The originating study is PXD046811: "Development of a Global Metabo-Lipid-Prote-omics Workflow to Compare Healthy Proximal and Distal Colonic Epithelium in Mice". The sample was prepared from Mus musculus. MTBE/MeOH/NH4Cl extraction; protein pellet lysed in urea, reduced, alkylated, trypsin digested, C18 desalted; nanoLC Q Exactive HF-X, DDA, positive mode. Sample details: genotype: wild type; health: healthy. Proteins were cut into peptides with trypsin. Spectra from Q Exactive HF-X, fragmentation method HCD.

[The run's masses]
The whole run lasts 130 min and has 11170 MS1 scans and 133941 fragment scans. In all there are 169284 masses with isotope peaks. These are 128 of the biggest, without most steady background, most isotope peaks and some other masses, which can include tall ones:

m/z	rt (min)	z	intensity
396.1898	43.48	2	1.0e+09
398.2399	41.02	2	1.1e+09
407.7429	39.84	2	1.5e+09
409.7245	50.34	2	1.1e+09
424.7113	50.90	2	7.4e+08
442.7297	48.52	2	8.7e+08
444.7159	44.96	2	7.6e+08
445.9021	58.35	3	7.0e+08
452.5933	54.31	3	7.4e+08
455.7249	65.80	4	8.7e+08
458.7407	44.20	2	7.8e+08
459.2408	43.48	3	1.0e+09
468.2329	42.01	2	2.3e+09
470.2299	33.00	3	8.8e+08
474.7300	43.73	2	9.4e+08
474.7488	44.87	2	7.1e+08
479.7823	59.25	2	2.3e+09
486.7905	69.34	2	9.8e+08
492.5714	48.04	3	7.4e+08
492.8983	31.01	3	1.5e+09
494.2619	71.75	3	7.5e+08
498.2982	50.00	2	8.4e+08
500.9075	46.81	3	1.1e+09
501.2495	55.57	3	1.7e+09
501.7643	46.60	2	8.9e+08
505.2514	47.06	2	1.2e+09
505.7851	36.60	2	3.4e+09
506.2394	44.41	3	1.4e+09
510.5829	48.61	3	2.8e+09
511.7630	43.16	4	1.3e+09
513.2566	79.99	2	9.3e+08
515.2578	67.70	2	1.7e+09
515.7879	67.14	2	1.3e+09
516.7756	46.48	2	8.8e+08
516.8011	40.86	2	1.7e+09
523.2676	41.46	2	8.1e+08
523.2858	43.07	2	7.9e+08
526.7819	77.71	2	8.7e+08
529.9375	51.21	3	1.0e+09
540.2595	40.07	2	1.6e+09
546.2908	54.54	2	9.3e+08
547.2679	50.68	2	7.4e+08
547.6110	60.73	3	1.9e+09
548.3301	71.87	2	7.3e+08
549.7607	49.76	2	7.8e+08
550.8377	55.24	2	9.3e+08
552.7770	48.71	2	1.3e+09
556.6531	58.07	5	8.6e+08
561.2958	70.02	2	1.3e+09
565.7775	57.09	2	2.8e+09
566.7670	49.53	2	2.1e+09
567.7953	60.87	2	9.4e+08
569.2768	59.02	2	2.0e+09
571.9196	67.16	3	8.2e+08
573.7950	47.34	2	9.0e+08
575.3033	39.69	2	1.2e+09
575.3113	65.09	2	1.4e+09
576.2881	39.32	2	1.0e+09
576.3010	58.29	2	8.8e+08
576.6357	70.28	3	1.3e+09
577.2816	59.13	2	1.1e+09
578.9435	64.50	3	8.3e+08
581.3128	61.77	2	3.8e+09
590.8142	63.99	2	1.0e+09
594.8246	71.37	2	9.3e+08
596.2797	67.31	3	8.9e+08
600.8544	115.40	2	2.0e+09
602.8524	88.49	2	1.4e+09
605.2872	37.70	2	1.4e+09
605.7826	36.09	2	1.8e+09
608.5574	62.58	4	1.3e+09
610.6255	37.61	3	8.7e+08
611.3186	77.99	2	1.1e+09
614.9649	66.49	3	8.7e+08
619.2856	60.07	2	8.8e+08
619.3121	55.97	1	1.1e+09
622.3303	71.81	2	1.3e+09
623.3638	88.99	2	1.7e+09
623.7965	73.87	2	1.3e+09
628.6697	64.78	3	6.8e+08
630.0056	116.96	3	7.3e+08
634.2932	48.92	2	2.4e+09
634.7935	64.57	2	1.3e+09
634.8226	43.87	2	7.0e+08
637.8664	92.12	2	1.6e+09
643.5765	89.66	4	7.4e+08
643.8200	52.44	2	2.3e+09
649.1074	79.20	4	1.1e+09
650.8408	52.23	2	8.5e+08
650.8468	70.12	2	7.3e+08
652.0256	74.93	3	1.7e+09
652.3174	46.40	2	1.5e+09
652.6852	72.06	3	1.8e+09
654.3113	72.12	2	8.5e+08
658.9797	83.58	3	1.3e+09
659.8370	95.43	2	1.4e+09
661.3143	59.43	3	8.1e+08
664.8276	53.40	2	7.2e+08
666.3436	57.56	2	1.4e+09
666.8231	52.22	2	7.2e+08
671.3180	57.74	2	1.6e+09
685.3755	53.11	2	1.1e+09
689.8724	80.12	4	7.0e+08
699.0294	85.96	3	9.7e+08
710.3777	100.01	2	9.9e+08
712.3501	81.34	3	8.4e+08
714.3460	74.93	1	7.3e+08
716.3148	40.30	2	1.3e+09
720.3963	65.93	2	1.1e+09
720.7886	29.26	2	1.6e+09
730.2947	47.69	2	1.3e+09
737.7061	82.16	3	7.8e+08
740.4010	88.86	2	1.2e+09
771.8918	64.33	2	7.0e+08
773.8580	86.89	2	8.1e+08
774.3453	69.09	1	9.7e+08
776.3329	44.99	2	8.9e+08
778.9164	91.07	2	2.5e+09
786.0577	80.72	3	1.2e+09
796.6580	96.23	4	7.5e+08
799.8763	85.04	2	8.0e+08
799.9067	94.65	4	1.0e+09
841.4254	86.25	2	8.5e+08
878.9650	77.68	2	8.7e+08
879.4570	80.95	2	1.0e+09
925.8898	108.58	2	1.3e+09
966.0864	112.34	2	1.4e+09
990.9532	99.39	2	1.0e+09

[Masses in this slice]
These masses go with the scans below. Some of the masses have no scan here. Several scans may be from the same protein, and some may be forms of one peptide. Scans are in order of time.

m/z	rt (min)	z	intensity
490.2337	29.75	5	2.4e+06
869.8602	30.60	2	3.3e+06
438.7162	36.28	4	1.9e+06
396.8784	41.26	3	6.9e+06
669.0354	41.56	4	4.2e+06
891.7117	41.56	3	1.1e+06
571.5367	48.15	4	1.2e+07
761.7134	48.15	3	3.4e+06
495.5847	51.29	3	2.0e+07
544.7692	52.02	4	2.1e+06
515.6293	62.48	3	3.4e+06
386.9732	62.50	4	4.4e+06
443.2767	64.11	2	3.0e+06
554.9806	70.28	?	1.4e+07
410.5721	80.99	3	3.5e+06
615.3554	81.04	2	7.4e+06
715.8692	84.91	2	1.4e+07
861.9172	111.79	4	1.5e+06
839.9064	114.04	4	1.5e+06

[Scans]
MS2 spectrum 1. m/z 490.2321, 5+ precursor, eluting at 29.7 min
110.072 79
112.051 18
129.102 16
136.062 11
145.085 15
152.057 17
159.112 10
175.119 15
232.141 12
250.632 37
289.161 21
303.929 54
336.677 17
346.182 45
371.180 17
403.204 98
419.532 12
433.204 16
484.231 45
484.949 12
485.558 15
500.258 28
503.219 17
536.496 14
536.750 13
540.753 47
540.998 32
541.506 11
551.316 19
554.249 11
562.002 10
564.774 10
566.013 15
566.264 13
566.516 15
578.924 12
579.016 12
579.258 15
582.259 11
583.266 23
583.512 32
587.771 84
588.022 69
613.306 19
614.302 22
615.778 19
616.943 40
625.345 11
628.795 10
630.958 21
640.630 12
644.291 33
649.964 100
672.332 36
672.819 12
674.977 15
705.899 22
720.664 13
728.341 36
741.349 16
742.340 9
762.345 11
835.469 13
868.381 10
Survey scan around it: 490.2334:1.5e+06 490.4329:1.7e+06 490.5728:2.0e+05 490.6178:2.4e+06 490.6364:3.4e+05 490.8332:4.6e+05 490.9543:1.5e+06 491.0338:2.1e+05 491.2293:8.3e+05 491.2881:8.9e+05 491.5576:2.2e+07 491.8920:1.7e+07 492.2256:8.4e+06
Top hit: VSTHDQELGHLNNHHNGGPGGGGR (confidence 0.99)
Annotated peaks:
110.072 79 immonium H
112.051 18 ?
129.102 16 ?
136.062 11 ?
145.085 15 y3++
152.057 17 ?
159.112 10 a2
175.119 15 y1
232.141 12 y2
250.632 37 y6++
289.161 21 y3
303.929 54 ?
336.677 17 ?
346.182 45 y4
371.180 17 ?
403.204 98 y5
419.532 12 ?
433.204 16 y10++
484.231 45 b9++
484.949 12 ?
485.558 15 ?
500.258 28 y6
503.219 17 ?
536.496 14 ?
536.750 13 ?
540.753 47 ?
540.998 32 ?
541.506 11 ?
551.316 19 ?
554.249 11 ?
562.002 10 ?
564.774 10 ?
566.013 15 ?
566.264 13 ?
566.516 15 ?
578.924 12 ?
579.016 12 ?
579.258 15 ?
582.259 11 ?
583.266 23 ?
583.512 32 ?
587.771 84 ?
588.022 69 ?
613.306 19 ?
614.302 22 y8
615.778 19 y13++
616.943 40 ?
625.345 11 ?
628.795 10 ?
630.958 21 b17+++
640.630 12 ?
644.291 33 ?
649.964 100 b18+++
672.332 36 ?
672.819 12 ?
674.977 15 y20+++
705.899 22 ?
720.664 13 y21+++
728.341 36 y9
741.349 16 ?
742.340 9 ?
762.345 11 ?
835.469 13 ?
868.381 10 ?

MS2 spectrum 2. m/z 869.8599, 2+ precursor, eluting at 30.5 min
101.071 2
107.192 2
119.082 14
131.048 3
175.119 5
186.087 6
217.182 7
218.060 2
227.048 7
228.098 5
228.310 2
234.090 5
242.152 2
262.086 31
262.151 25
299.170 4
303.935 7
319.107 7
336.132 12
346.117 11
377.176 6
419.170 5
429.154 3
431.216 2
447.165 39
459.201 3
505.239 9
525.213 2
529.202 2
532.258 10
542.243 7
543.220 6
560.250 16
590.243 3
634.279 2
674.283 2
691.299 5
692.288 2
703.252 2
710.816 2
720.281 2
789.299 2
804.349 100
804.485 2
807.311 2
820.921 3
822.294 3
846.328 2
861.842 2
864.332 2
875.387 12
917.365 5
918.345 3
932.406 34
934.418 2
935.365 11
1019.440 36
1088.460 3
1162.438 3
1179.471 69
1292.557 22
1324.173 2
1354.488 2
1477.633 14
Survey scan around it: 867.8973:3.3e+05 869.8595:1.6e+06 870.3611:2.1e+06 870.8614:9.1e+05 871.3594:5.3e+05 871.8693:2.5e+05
Top hit: TC(cam)GQIC(cam)SGAP(ox)GEQDSR (confidence 0.90)
Annotated peaks:
101.071 2 immonium Q
107.192 2 ?
119.082 14 ?
131.048 3 ?
175.119 5 y1
186.087 6 internal GQ
217.182 7 ?
218.060 2 internal C(cam)G
227.048 7 ?
228.098 5 ?
228.310 2 ?
234.090 5 a2
242.152 2 internal QI
262.086 31 b2
262.151 25 y2
299.170 4 internal GQI
303.935 7 ?
319.107 7 b3
336.132 12 ?
346.117 11 internal C(cam)GQ
377.176 6 y3
419.170 5 a4
429.154 3 b4-H2O
431.216 2 ?
447.165 39 b4
459.201 3 internal C(cam)GQI
505.239 9 y4
525.213 2 ?
529.202 2 ?
532.258 10 a5
542.243 7 b5-H2O
543.220 6 b5-NH3
560.250 16 b5
590.243 3 y11++
634.279 2 y5
674.283 2 ?
691.299 5 y6
692.288 2 a6
703.252 2 b6-NH3
710.816 2 y13++
720.281 2 b6
789.299 2 b7-H2O
804.349 100 y7
804.485 2 ?
807.311 2 b7
820.921 3 ?
822.294 3 ?
846.328 2 b8-H2O
861.842 2 ?
864.332 2 b8
875.387 12 y8
917.365 5 b9-H2O
918.345 3 b9-NH3
932.406 34 y9
934.418 2 ?
935.365 11 b9
1019.440 36 y10
1088.460 3 ?
1162.438 3 y11-NH3
1179.471 69 y11
1292.557 22 y12
1324.173 2 ?
1354.488 2 ?
1477.633 14 y14

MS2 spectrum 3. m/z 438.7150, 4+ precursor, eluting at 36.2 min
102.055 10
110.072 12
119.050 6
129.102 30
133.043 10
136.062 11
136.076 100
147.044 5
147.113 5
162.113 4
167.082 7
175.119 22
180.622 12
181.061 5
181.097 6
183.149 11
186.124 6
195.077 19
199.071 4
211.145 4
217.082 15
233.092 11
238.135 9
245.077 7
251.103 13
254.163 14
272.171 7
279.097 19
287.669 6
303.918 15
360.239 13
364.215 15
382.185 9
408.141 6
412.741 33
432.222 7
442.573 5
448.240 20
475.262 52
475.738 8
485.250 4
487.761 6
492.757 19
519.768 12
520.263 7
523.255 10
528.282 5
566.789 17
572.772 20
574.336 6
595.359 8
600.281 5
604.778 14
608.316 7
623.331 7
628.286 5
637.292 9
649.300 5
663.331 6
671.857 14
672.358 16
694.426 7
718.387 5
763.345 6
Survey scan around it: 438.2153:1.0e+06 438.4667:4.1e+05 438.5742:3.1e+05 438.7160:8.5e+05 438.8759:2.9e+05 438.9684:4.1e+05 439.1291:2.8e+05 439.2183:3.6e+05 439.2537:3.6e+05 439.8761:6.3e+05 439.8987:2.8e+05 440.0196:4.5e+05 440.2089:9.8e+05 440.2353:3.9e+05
Top hit: RPPQEC(cam)C(cam)PPELGRR (confidence 0.99)
Annotated peaks:
102.055 10 immonium E
110.072 12 ?
119.050 6 ?
129.102 30 ?
133.043 10 immonium C(cam)
136.062 11 ?
136.076 100 ?
147.044 5 ?
147.113 5 ?
162.113 4 ?
167.082 7 ?
175.119 22 y1
180.622 12 ?
181.061 5 ?
181.097 6 ?
183.149 11 ?
186.124 6 ?
195.077 19 ?
199.071 4 ?
211.145 4 ?
217.082 15 ?
233.092 11 ?
238.135 9 ?
245.077 7 ?
251.103 13 ?
254.163 14 b2
272.171 7 ?
279.097 19 ?
287.669 6 ?
303.918 15 ?
360.239 13 ?
364.215 15 y6++
382.185 9 y9+++
408.141 6 ?
412.741 33 y7++
432.222 7 ?
442.573 5 ?
448.240 20 ?
475.262 52 ?
475.738 8 ?
485.250 4 ?
487.761 6 ?
492.757 19 y8++
519.768 12 ?
520.263 7 ?
523.255 10 ?
528.282 5 ?
566.789 17 ?
572.772 20 y9++
574.336 6 ?
595.359 8 ?
600.281 5 ?
604.778 14 ?
608.316 7 b5
623.331 7 ?
628.286 5 y10-H2O++
637.292 9 y10++
649.300 5 ?
663.331 6 ?
671.857 14 ?
672.358 16 ?
694.426 7 ?
718.387 5 ?
763.345 6 ?

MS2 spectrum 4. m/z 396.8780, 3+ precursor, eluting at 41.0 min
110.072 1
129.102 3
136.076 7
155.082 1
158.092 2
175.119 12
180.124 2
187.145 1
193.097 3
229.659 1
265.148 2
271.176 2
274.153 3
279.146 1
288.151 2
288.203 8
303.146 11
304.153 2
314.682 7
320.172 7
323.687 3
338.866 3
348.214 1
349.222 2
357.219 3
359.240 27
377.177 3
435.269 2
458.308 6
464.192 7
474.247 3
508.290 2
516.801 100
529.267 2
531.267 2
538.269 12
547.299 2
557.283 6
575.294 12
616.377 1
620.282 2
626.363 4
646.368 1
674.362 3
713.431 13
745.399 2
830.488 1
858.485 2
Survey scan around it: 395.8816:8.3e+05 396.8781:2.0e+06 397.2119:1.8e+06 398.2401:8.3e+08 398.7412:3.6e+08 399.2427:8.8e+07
Top hit: LGRLEGVC(cam)ER (confidence 0.90)
Annotated peaks:
110.072 1 ?
129.102 3 ?
136.076 7 ?
155.082 1 ?
158.092 2 y1-NH3
175.119 12 y1
180.124 2 ?
187.145 1 ?
193.097 3 ?
229.659 1 ?
265.148 2 ?
271.176 2 ?
274.153 3 ?
279.146 1 ?
288.151 2 ?
288.203 8 ?
303.146 11 ?
304.153 2 ?
314.682 7 ?
320.172 7 ?
323.687 3 ?
338.866 3 ?
348.214 1 ?
349.222 2 ?
357.219 3 ?
359.240 27 ?
377.177 3 ?
435.269 2 ?
458.308 6 ?
464.192 7 y3
474.247 3 ?
508.290 2 ?
516.801 100 ?
529.267 2 y9-H2O++
531.267 2 ?
538.269 12 y9++
547.299 2 ?
557.283 6 ?
575.294 12 ?
616.377 1 ?
620.282 2 y5
626.363 4 b6
646.368 1 ?
674.362 3 ?
713.431 13 ?
745.399 2 ?
830.488 1 ?
858.485 2 ?

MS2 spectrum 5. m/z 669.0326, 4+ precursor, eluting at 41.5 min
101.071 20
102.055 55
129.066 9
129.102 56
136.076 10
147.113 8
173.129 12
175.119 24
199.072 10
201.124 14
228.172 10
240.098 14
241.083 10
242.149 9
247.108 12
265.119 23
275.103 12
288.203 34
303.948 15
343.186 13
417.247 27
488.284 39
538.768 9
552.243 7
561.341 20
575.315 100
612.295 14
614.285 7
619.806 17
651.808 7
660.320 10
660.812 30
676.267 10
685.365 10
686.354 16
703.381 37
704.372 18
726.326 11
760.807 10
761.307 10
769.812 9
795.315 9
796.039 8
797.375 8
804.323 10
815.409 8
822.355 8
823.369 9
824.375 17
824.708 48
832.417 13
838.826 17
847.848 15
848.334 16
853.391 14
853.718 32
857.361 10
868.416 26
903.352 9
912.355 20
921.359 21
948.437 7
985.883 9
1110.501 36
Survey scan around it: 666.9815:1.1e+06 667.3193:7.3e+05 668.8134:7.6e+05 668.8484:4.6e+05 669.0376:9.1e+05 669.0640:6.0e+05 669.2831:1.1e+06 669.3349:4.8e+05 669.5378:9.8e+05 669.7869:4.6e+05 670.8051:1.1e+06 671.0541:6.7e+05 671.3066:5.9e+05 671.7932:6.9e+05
Top hit: EYGSQEGKHEYDDSSEEQSAEIR (confidence 0.90)
Annotated peaks:
101.071 20 immonium Q
102.055 55 a1
129.066 9 ?
129.102 56 ?
136.076 10 immonium Y
147.113 8 ?
173.129 12 ?
175.119 24 y1
199.072 10 ?
201.124 14 ?
228.172 10 ?
240.098 14 ?
241.083 10 ?
242.149 9 ?
247.108 12 ?
265.119 23 a2
275.103 12 b2-H2O
288.203 34 y2
303.948 15 ?
343.186 13 y6-H2O++
417.247 27 y3
488.284 39 y4
538.768 9 ?
552.243 7 ?
561.341 20 ?
575.315 100 y5
612.295 14 ?
614.285 7 ?
619.806 17 ?
651.808 7 ?
660.320 10 ?
660.812 30 ?
676.267 10 b6-H2O
685.365 10 y6-H2O
686.354 16 y6-NH3
703.381 37 y6
704.372 18 ?
726.326 11 ?
760.807 10 b13-H2O++
761.307 10 b13-H2O++ isotope
769.812 9 b13++
795.315 9 ?
796.039 8 ?
797.375 8 ?
804.323 10 b14-H2O++
815.409 8 ?
822.355 8 ?
823.369 9 ?
824.375 17 ?
824.708 48 ?
832.417 13 y7
838.826 17 ?
847.848 15 ?
848.334 16 b15-NH3++
853.391 14 ?
853.718 32 ?
857.361 10 ?
868.416 26 ?
903.352 9 ?
912.355 20 b16-H2O++
921.359 21 b16++
948.437 7 ?
985.883 9 b17++
1110.501 36 ?

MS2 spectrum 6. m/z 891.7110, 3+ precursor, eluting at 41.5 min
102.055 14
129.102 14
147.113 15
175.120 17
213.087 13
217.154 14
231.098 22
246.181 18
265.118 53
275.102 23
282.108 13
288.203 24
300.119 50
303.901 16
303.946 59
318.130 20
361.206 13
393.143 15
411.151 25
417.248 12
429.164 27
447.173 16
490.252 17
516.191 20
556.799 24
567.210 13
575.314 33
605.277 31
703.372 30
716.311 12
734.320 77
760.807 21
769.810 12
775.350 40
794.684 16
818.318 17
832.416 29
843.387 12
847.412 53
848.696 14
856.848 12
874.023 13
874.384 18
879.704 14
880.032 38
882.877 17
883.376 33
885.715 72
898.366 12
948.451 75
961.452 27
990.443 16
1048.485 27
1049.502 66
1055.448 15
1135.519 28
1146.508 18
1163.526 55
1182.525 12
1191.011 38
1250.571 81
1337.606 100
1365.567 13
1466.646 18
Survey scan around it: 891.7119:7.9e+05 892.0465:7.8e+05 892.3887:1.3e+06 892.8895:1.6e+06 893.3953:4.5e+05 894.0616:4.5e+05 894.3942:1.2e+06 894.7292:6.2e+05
The same neutral mass as scan 5, at another charge and at about the same time. The peaks in common include scan 5's b13++, y1, y2, y3, y5, y6 and y7.
Top hit: EYGSQEGKHEYDDSSEEQSAEIR (confidence 0.99)
Annotated peaks:
102.055 14 a1
129.102 14 ?
147.113 15 ?
175.120 17 y1
213.087 13 ?
217.154 14 ?
231.098 22 ?
246.181 18 ?
265.118 53 a2
275.102 23 b2-H2O
282.108 13 ?
288.203 24 y2
300.119 50 ?
303.901 16 ?
303.946 59 ?
318.130 20 ?
361.206 13 ?
393.143 15 ?
411.151 25 ?
417.248 12 y3
429.164 27 ?
447.173 16 ?
490.252 17 ?
516.191 20 ?
556.799 24 ?
567.210 13 ?
575.314 33 y5
605.277 31 ?
703.372 30 y6
716.311 12 ?
734.320 77 ?
760.807 21 b13-H2O++
769.810 12 b13++
775.350 40 ?
794.684 16 ?
818.318 17 ?
832.416 29 y7
843.387 12 ?
847.412 53 ?
848.696 14 y22+++
856.848 12 b15++
874.023 13 ?
874.384 18 ?
879.704 14 ?
880.032 38 ?
882.877 17 ?
883.376 33 ?
885.715 72 precursor-H2O+++
898.366 12 ?
948.451 75 ?
961.452 27 y8
990.443 16 y17++
1048.485 27 y9
1049.502 66 ?
1055.448 15 ?
1135.519 28 y10
1146.508 18 ?
1163.526 55 ?
1182.525 12 ?
1191.011 38 y21++
1250.571 81 y11
1337.606 100 ?
1365.567 13 y12
1466.646 18 ?

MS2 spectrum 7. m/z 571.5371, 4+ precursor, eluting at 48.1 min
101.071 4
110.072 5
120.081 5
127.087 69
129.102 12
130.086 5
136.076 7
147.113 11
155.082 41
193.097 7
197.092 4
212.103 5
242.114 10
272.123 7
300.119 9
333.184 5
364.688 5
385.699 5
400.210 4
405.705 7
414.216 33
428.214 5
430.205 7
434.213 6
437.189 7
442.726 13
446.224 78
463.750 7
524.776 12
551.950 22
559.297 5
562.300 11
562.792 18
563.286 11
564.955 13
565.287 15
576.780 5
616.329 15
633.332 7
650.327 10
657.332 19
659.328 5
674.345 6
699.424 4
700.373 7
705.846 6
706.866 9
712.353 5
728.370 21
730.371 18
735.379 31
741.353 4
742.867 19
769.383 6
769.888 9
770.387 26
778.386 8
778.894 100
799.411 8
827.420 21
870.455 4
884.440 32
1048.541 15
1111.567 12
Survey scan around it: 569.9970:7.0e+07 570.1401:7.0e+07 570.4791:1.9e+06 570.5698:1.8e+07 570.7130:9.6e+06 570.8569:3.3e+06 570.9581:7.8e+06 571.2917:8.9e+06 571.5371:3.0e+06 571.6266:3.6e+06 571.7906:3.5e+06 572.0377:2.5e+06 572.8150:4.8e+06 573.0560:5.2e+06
Top hit: RGSELGGAAGQGGHPPGYTSLASR (confidence 0.90)
Annotated peaks:
101.071 4 immonium Q
110.072 5 immonium H
120.081 5 ?
127.087 69 ?
129.102 12 ?
130.086 5 ?
136.076 7 immonium Y
147.113 11 ?
155.082 41 ?
193.097 7 ?
197.092 4 ?
212.103 5 ?
242.114 10 ?
272.123 7 ?
300.119 9 ?
333.184 5 ?
364.688 5 b8++
385.699 5 ?
400.210 4 b9++
405.705 7 ?
414.216 33 ?
428.214 5 ?
430.205 7 b4
434.213 6 ?
437.189 7 ?
442.726 13 ?
446.224 78 ?
463.750 7 ?
524.776 12 y10++
551.950 22 ?
559.297 5 ?
562.300 11 ?
562.792 18 ?
563.286 11 ?
564.955 13 ?
565.287 15 ?
576.780 5 ?
616.329 15 ?
633.332 7 ?
650.327 10 y13++
657.332 19 b7
659.328 5 ?
674.345 6 ?
699.424 4 ?
700.373 7 a8
705.846 6 y14-NH3++
706.866 9 ?
712.353 5 ?
728.370 21 b8
730.371 18 ?
735.379 31 ?
741.353 4 ?
742.867 19 y15++
769.383 6 y16-H2O++
769.888 9 y16-H2O++ isotope
770.387 26 ?
778.386 8 y16++
778.894 100 ?
799.411 8 b9
827.420 21 ?
870.455 4 ?
884.440 32 ?
1048.541 15 y10
1111.567 12 ?

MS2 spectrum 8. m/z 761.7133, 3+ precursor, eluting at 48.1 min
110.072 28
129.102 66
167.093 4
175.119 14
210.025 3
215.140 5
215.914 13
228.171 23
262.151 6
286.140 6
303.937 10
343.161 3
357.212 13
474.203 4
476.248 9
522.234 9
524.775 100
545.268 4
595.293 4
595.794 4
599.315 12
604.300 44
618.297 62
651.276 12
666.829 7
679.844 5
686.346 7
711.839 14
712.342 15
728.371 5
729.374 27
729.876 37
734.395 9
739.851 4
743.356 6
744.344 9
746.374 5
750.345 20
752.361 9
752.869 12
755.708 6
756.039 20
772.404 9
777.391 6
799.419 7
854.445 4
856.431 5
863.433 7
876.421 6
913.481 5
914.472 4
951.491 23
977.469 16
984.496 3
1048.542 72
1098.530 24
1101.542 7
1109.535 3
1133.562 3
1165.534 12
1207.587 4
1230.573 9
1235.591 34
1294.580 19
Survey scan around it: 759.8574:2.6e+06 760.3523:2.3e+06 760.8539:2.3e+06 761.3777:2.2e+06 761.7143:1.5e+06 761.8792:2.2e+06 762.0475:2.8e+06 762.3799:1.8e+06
Same neutral mass as scan 7, at another charge and at about the same time. The peaks in common include scan 7's b8, b9, y10 and y10++.
Top hit: RGSELGGAAGQGGHPPGYTSLASR (confidence 0.90)
Annotated peaks:
110.072 28 immonium H
129.102 66 ?
167.093 4 ?
175.119 14 y1
210.025 3 ?
215.140 5 ?
215.914 13 ?
228.171 23 ?
262.151 6 y2
286.140 6 ?
303.937 10 ?
343.161 3 ?
357.212 13 ?
474.203 4 ?
476.248 9 y9++
522.234 9 ?
524.775 100 y10++
545.268 4 ?
595.293 4 ?
595.794 4 ?
599.315 12 ?
604.300 44 ?
618.297 62 b14++
651.276 12 ?
666.829 7 b15++
679.844 5 ?
686.346 7 ?
711.839 14 ?
712.342 15 ?
728.371 5 b8
729.374 27 ?
729.876 37 ?
734.395 9 ?
739.851 4 ?
743.356 6 ?
744.344 9 ?
746.374 5 ?
750.345 20 ?
752.361 9 ?
752.869 12 ?
755.708 6 precursor-H2O+++
756.039 20 precursor-NH3+++
772.404 9 ?
777.391 6 ?
799.419 7 b9
854.445 4 y8
856.431 5 b10
863.433 7 ?
876.421 6 ?
913.481 5 ?
914.472 4 ?
951.491 23 y9
977.469 16 ?
984.496 3 b11
1048.542 72 y10
1098.530 24 b13
1101.542 7 ?
1109.535 3 ?
1133.562 3 ?
1165.534 12 ?
1207.587 4 a14
1230.573 9 ?
1235.591 34 b14
1294.580 19 ?

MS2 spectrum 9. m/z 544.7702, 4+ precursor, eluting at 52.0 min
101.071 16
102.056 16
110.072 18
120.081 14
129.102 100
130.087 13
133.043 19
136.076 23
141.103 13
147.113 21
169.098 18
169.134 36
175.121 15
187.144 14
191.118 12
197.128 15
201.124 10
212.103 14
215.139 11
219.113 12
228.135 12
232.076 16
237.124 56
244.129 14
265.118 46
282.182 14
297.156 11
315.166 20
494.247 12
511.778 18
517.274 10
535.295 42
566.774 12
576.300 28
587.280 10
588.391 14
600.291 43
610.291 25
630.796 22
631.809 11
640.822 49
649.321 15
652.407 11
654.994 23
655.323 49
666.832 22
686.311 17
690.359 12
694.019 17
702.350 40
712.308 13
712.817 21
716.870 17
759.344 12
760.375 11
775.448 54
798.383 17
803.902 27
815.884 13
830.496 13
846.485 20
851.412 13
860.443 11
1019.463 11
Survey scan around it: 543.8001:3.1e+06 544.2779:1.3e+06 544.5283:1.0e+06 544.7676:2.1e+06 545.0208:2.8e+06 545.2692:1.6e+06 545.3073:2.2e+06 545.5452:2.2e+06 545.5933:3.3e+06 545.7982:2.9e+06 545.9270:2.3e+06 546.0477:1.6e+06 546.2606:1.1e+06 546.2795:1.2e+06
Top hit: TYIPALEQSADGHKDTGASSK (confidence 0.90)
Annotated peaks:
101.071 16 immonium Q
102.056 16 immonium E
110.072 18 immonium H
120.081 14 ?
129.102 100 y1-H2O
130.087 13 y1-NH3
133.043 19 ?
136.076 23 immonium Y
141.103 13 ?
147.113 21 y1
169.098 18 ?
169.134 36 ?
175.121 15 ?
187.144 14 ?
191.118 12 ?
197.128 15 ?
201.124 10 ?
212.103 14 ?
215.139 11 ?
219.113 12 ?
228.135 12 ?
232.076 16 ?
237.124 56 a2
244.129 14 ?
265.118 46 b2
282.182 14 internal IPA
297.156 11 ?
315.166 20 ?
494.247 12 y10++
511.778 18 ?
517.274 10 ?
535.295 42 ?
566.774 12 ?
576.300 28 ?
587.280 10 y12++
588.391 14 ?
600.291 43 y18+++
610.291 25 ?
630.796 22 y13++
631.809 11 ?
640.822 49 ?
649.321 15 ?
652.407 11 ?
654.994 23 ?
655.323 49 ?
666.832 22 ?
686.311 17 y14-NH3++
690.359 12 ?
694.019 17 ?
702.350 40 ?
712.308 13 ?
712.817 21 ?
716.870 17 ?
759.344 12 y15++
760.375 11 ?
775.448 54 ?
798.383 17 ?
803.902 27 ?
815.884 13 y16++
830.496 13 ?
846.485 20 ?
851.412 13 y17++
860.443 11 ?
1019.463 11 ?

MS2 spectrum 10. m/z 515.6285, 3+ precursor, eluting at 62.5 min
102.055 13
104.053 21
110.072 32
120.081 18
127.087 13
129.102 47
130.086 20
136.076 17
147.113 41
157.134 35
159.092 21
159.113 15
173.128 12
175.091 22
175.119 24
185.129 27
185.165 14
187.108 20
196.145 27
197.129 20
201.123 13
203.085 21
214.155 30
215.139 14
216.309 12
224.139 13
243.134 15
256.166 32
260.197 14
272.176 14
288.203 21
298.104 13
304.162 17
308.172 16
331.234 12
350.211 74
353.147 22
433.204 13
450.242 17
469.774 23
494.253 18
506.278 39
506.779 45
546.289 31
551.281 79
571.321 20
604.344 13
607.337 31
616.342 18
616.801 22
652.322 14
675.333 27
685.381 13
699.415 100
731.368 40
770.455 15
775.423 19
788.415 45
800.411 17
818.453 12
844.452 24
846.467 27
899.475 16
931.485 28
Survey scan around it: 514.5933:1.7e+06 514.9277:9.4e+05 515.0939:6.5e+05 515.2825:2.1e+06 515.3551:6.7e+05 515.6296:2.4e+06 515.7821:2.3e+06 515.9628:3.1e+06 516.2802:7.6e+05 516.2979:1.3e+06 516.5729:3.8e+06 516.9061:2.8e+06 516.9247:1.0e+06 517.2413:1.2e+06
Top hit: LGHWLPAAPGRLEK (confidence 0.90)
Annotated peaks:
102.055 13 immonium E
104.053 21 ?
110.072 32 immonium H
120.081 18 ?
127.087 13 ?
129.102 47 y1-H2O
130.086 20 y1-NH3
136.076 17 ?
147.113 41 y1
157.134 35 ?
159.092 21 immonium W
159.113 15 ?
173.128 12 ?
175.091 22 ?
175.119 24 ?
185.129 27 ?
185.165 14 ?
187.108 20 ?
196.145 27 ?
197.129 20 ?
201.123 13 ?
203.085 21 ?
214.155 30 ?
215.139 14 ?
216.309 12 ?
224.139 13 ?
243.134 15 ?
256.166 32 ?
260.197 14 ?
272.176 14 ?
288.203 21 ?
298.104 13 ?
304.162 17 ?
308.172 16 b3
331.234 12 ?
350.211 74 y6++
353.147 22 ?
433.204 13 ?
450.242 17 ?
469.774 23 y9++
494.253 18 b4
506.278 39 ?
506.779 45 ?
546.289 31 ?
551.281 79 ?
571.321 20 ?
604.344 13 ?
607.337 31 b5
616.342 18 ?
616.801 22 ?
652.322 14 ?
675.333 27 ?
685.381 13 ?
699.415 100 y6
731.368 40 ?
770.455 15 y7
775.423 19 b7
788.415 45 ?
800.411 17 ?
818.453 12 ?
844.452 24 ?
846.467 27 b8
899.475 16 ?
931.485 28 ?

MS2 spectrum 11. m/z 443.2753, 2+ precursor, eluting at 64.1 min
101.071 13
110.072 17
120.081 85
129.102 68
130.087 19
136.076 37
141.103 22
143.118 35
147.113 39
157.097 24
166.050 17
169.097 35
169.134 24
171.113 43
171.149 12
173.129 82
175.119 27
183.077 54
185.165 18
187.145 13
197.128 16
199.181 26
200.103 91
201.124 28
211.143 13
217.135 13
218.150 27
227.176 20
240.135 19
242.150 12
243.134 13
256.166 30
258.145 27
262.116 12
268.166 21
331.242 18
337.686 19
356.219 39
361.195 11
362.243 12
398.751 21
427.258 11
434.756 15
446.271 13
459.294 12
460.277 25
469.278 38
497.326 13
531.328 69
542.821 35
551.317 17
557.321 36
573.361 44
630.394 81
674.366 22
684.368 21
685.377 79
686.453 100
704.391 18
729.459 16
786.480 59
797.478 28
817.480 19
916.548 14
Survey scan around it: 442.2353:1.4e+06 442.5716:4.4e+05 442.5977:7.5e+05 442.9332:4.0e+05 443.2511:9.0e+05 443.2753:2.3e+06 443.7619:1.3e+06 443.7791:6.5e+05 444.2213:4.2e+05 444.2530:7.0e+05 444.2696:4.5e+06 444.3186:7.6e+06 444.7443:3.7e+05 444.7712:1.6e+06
Top hit: unknown
A peptide near this m/z would explain some peaks: VAAPAVLNDISKK (3+), giving y1 147.11, b2 171.11, b3 242.15, y3 362.24, y6 704.39, y7 817.48, y8 916.55

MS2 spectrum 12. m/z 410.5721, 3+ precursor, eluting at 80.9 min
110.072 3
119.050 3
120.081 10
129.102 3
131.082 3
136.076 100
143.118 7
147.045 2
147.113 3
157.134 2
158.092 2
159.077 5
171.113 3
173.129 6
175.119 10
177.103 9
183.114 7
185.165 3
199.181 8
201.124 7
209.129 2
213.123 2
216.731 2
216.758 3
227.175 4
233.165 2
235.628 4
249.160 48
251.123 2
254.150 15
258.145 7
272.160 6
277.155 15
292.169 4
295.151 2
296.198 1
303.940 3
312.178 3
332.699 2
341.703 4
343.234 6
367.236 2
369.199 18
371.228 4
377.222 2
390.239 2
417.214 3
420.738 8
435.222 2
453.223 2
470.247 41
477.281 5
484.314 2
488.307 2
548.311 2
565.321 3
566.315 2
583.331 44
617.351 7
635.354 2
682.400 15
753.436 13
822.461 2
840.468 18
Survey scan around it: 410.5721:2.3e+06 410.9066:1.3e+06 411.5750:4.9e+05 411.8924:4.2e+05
Top hit: YLLSAVLTGHR (confidence 0.99)
Annotated peaks:
110.072 3 immonium H
119.050 3 ?
120.081 10 ?
129.102 3 ?
131.082 3 internal SA-CO
136.076 100 immonium Y
143.118 7 internal AV-CO
147.045 2 ?
147.113 3 ?
157.134 2 ?
158.092 2 y1-NH3
159.077 5 internal SA
171.113 3 internal AV
173.129 6 internal LS-CO
175.119 10 y1
177.103 9 ?
183.114 7 internal LS-H2O
185.165 3 ?
199.181 8 internal LL-CO
201.124 7 internal LS
209.129 2 ?
213.123 2 ?
216.731 2 ?
216.758 3 ?
227.175 4 internal LL
233.165 2 ?
235.628 4 y4++
249.160 48 a2
251.123 2 ?
254.150 15 internal LSA-H2O
258.145 7 internal SAV
272.160 6 internal LSA
277.155 15 b2
292.169 4 y5++
295.151 2 y2-NH3
296.198 1 ?
303.940 3 ?
312.178 3 y2
332.699 2 y6-H2O++
341.703 4 y6++
343.234 6 ?
367.236 2 ?
369.199 18 y3
371.228 4 internal LSAV
377.222 2 y7++
390.239 2 b3
417.214 3 ?
420.738 8 y8++
435.222 2 ?
453.223 2 y4-NH3
470.247 41 y4
477.281 5 y9++
484.314 2 ?
488.307 2 ?
548.311 2 b5
565.321 3 y5-H2O
566.315 2 ?
583.331 44 y5
617.351 7 ?
635.354 2 ?
682.400 15 y6
753.436 13 y7
822.461 2 y8-H2O
840.468 18 y8

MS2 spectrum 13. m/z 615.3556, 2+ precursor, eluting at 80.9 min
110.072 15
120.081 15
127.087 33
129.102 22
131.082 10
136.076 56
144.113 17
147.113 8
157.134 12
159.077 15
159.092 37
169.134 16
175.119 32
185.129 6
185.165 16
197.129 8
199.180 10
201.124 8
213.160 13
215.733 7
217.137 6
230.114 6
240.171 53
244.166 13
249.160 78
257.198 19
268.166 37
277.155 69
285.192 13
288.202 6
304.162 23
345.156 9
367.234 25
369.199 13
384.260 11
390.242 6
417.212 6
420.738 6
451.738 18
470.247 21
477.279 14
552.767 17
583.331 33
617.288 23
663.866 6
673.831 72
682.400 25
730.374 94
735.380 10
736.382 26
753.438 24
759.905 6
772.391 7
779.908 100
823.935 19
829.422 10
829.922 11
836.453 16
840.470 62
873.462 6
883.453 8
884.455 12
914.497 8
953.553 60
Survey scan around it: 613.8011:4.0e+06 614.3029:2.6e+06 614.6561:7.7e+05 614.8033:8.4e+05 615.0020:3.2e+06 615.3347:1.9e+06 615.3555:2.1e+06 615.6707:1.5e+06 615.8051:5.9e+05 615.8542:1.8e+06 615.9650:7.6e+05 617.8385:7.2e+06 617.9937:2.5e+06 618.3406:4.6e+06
Same neutral mass as scan 12, in a different charge state and at about the same time. Recurring here: scan 12's y1, y3, y4, y5, y6, y7, y8 and y8++.
Top hit: YLLSAVLTGHR (confidence 0.99)
Annotated peaks:
110.072 15 immonium H
120.081 15 ?
127.087 33 ?
129.102 22 ?
131.082 10 ?
136.076 56 immonium Y
144.113 17 ?
147.113 8 ?
157.134 12 ?
159.077 15 ?
159.092 37 ?
169.134 16 ?
175.119 32 y1
185.129 6 ?
185.165 16 ?
197.129 8 ?
199.180 10 ?
201.124 8 ?
213.160 13 ?
215.733 7 ?
217.137 6 ?
230.114 6 ?
240.171 53 ?
244.166 13 ?
249.160 78 a2
257.198 19 ?
268.166 37 ?
277.155 69 b2
285.192 13 ?
288.202 6 ?
304.162 23 ?
345.156 9 ?
367.234 25 ?
369.199 13 y3
384.260 11 ?
390.242 6 b3
417.212 6 ?
420.738 6 y8++
451.738 18 ?
470.247 21 y4
477.279 14 ?
552.767 17 ?
583.331 33 y5
617.288 23 ?
663.866 6 ?
673.831 72 ?
682.400 25 y6
730.374 94 ?
735.380 10 ?
736.382 26 ?
753.438 24 y7
759.905 6 ?
772.391 7 ?
779.908 100 ?
823.935 19 ?
829.422 10 ?
829.922 11 ?
836.453 16 ?
840.470 62 y8
873.462 6 ?
883.453 8 ?
884.455 12 ?
914.497 8 ?
953.553 60 y9

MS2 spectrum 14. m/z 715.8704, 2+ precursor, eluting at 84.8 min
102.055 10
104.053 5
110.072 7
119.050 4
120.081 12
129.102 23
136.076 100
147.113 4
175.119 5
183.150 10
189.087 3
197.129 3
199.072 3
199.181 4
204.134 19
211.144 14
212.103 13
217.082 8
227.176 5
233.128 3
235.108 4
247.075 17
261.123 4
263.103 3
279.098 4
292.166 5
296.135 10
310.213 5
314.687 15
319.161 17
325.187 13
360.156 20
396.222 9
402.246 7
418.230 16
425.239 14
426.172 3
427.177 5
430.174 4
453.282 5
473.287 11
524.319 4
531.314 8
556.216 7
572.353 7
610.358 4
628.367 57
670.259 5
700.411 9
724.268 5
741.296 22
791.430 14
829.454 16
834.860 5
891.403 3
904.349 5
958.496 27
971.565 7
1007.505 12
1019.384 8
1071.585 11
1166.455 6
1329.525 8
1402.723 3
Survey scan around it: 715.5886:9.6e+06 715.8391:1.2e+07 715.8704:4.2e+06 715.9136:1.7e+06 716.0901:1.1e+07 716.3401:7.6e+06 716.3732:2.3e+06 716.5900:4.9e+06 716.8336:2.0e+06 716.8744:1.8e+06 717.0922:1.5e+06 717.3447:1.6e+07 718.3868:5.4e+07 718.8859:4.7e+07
Top hit: MDLLEEQVAGAVR (confidence 0.99)
Annotated peaks:
102.055 10 immonium E
104.053 5 immonium M
110.072 7 ?
119.050 4 ?
120.081 12 ?
129.102 23 ?
136.076 100 ?
147.113 4 ?
175.119 5 y1
183.150 10 ?
189.087 3 ?
197.129 3 ?
199.072 3 ?
199.181 4 ?
204.134 19 ?
211.144 14 ?
212.103 13 ?
217.082 8 ?
227.176 5 ?
233.128 3 ?
235.108 4 ?
247.075 17 b2
261.123 4 ?
263.103 3 ?
279.098 4 ?
292.166 5 ?
296.135 10 ?
310.213 5 ?
314.687 15 ?
319.161 17 ?
325.187 13 ?
360.156 20 b3
396.222 9 ?
402.246 7 y4
418.230 16 ?
425.239 14 ?
426.172 3 ?
427.177 5 ?
430.174 4 ?
453.282 5 ?
473.287 11 y5
524.319 4 ?
531.314 8 ?
556.216 7 ?
572.353 7 y6
610.358 4 ?
628.367 57 ?
670.259 5 ?
700.411 9 y7
724.268 5 ?
741.296 22 ?
791.430 14 ?
829.454 16 y8
834.860 5 ?
891.403 3 ?
904.349 5 ?
958.496 27 y9
971.565 7 ?
1007.505 12 ?
1019.384 8 ?
1071.585 11 y10
1166.455 6 ?
1329.525 8 ?
1402.723 3 ?
Probably mixed in: GTHMENAYDFYKPNLASEYPLVDGK (4+), giving y1 147.11, y2 204.13, b3 296.14, y3 319.16, y4 418.23, b4 427.18, y5 531.31, b5 556.22, y6 628.37, b6 670.26, b7 741.30, y7 791.43, y9 1007.51, b9 1019.38, b10 1166.46, b11 1329.53, y13 1402.72

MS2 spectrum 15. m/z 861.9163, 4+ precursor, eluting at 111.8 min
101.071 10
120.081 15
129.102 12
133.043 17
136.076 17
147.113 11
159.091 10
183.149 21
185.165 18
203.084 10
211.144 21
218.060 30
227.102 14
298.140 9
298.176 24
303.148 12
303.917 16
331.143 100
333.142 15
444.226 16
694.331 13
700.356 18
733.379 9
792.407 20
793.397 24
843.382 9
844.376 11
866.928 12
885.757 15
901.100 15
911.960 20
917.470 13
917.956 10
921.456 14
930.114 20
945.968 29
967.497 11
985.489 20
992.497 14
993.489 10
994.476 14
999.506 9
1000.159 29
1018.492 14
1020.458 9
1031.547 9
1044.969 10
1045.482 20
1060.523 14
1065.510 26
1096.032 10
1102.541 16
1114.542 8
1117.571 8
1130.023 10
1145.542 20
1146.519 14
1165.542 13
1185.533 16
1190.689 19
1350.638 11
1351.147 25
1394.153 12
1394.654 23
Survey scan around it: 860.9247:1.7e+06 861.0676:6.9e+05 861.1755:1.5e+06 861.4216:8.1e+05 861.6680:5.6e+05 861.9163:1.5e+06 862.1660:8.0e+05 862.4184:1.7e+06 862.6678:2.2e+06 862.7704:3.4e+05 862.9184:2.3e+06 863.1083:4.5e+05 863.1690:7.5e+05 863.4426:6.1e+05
Top hit: SRTWYVQATC(cam)ATQGTGLYDGLDWLSHELSK isolated at M+1 (confidence 0.90)
Annotated peaks:
101.071 10 immonium Q
120.081 15 ?
129.102 12 y1-H2O
133.043 17 immonium C(cam)
136.076 17 immonium Y
147.113 11 y1
159.091 10 immonium W
183.149 21 ?
185.165 18 ?
203.084 10 ?
211.144 21 ?
218.060 30 ?
227.102 14 ?
298.140 9 ?
298.176 24 ?
303.148 12 ?
303.917 16 ?
331.143 100 ?
333.142 15 ?
444.226 16 ?
694.331 13 b5
700.356 18 y6
733.379 9 ?
792.407 20 ?
793.397 24 b6
843.382 9 ?
844.376 11 ?
866.928 12 y15++
885.757 15 ?
901.100 15 ?
911.960 20 ?
917.470 13 y16++
917.956 10 ?
921.456 14 b7
930.114 20 ?
945.968 29 y17++
967.497 11 ?
985.489 20 ?
992.497 14 b8
993.489 10 ?
994.476 14 ?
999.506 9 y8
1000.159 29 ?
1018.492 14 ?
1020.458 9 ?
1031.547 9 ?
1044.969 10 ?
1045.482 20 ?
1060.523 14 y19++
1065.510 26 ?
1096.032 10 y20++
1102.541 16 ?
1114.542 8 y9
1117.571 8 ?
1130.023 10 ?
1145.542 20 ?
1146.519 14 ?
1165.542 13 b21++
1185.533 16 ?
1190.689 19 ?
1350.638 11 ?
1351.147 25 ?
1394.153 12 ?
1394.654 23 ?

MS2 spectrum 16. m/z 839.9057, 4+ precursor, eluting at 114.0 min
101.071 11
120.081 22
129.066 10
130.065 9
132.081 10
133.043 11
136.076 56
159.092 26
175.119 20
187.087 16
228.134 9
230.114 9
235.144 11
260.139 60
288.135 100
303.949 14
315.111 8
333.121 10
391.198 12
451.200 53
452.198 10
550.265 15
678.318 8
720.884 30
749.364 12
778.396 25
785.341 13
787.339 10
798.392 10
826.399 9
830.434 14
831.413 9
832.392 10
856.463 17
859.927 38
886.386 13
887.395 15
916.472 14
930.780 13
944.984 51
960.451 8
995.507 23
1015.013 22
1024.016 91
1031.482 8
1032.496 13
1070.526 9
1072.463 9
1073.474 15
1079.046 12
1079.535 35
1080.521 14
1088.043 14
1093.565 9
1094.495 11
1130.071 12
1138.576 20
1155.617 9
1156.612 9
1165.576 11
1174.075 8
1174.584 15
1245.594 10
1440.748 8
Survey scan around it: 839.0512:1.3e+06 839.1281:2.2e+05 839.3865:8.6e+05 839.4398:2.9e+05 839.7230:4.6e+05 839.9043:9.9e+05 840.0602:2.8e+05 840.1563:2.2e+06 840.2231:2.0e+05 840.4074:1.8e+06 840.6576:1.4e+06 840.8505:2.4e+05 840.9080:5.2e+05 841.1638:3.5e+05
Top hit: TWYVQATC(cam)ATQGTGLYDGLDWLSHELSKR (confidence 0.99)
Annotated peaks:
101.071 11 immonium Q
120.081 22 ?
129.066 10 ?
130.065 9 ?
132.081 10 ?
133.043 11 immonium C(cam)
136.076 56 immonium Y
159.092 26 immonium W
175.119 20 y1
187.087 16 ?
228.134 9 internal VQ
230.114 9 internal TQ
235.144 11 ?
260.139 60 a2
288.135 100 b2
303.949 14 ?
315.111 8 internal ATC(cam)-H2O
333.121 10 internal ATC(cam)
391.198 12 internal YVQ
451.200 53 b3
452.198 10 ?
550.265 15 b4
678.318 8 b5
720.884 30 y12++
749.364 12 b6
778.396 25 y13++
785.341 13 ?
787.339 10 ?
798.392 10 ?
826.399 9 ?
830.434 14 ?
831.413 9 ?
832.392 10 b7-H2O
856.463 17 y7
859.927 38 y14++
886.386 13 ?
887.395 15 ?
916.472 14 y15++
930.780 13 ?
944.984 51 y16++
960.451 8 ?
995.507 23 y17++
1015.013 22 y18-H2O++
1024.016 91 y18++
1031.482 8 ?
1032.496 13 ?
1070.526 9 ?
1072.463 9 ?
1073.474 15 ?
1079.046 12 y19-H2O++
1079.535 35 y19-NH3++
1080.521 14 ?
1088.043 14 y19++
1093.565 9 ?
1094.495 11 ?
1130.071 12 y20-NH3++
1138.576 20 y20++
1155.617 9 y9
1156.612 9 y9 isotope
1165.576 11 y21-NH3++
1174.075 8 y21++
1174.584 15 y21++ isotope
1245.594 10 y22-NH3++
1440.748 8 y12

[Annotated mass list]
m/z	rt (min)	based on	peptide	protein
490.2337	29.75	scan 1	VSTHDQELGHLNNHHNGGPGGGGR	Emilin1
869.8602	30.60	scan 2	TC(cam)GQIC(cam)SGAP(ox)GEQDSR	Emilin1
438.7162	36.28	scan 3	RPPQEC(cam)C(cam)PPELGRR	Emilin1
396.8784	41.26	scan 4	LGRLEGVC(cam)ER	Emilin1
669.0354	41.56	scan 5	EYGSQEGKHEYDDSSEEQSAEIR	a variant or close relative of Rbm10
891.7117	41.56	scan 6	EYGSQEGKHEYDDSSEEQSAEIR	a variant or close relative of Rbm10
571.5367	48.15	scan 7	RGSELGGAAGQGGHPPGYTSLASR	Emilin1
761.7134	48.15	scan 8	RGSELGGAAGQGGHPPGYTSLASR	Emilin1
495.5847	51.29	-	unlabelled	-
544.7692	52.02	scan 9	TYIPALEQSADGHKDTGASSK	Rbm10
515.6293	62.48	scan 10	LGHWLPAAPGRLEK	Emilin1
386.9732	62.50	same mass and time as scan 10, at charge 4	LGHWLPAAPGRLEK	Emilin1
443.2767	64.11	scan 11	unlabelled	-
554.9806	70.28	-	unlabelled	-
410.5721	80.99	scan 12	YLLSAVLTGHR	Emilin1
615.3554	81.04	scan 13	YLLSAVLTGHR	Emilin1
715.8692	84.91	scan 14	MDLLEEQVAGAVR	Emilin1
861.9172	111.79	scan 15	SRTWYVQATC(cam)ATQGTGLYDGLDWLSHELSK isolated at M+1	Arf5
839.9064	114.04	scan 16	TWYVQATC(cam)ATQGTGLYDGLDWLSHELSKR	Arf5

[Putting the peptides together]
- Scans 1, 2, 3, 4, 7, 8, 10, 12, 13 and 14: 8 peptides of EMILIN-1 (Emilin1, Q99K41). These scans cover residues 253-276, 349-362, 384-407, 436-449, 465-493, 728-737 and 916-926 of its 1017 residues.
- Scans 5, 6 and 9: 2 peptides of RNA-binding protein 10 (Rbm10, Q99KG3) or of its close relatives.
- Scans 15 and 16: 2 peptides of ADP-ribosylation factor 5 (Arf5, P84084). These scans cover residues 150-180 of its 180 residues.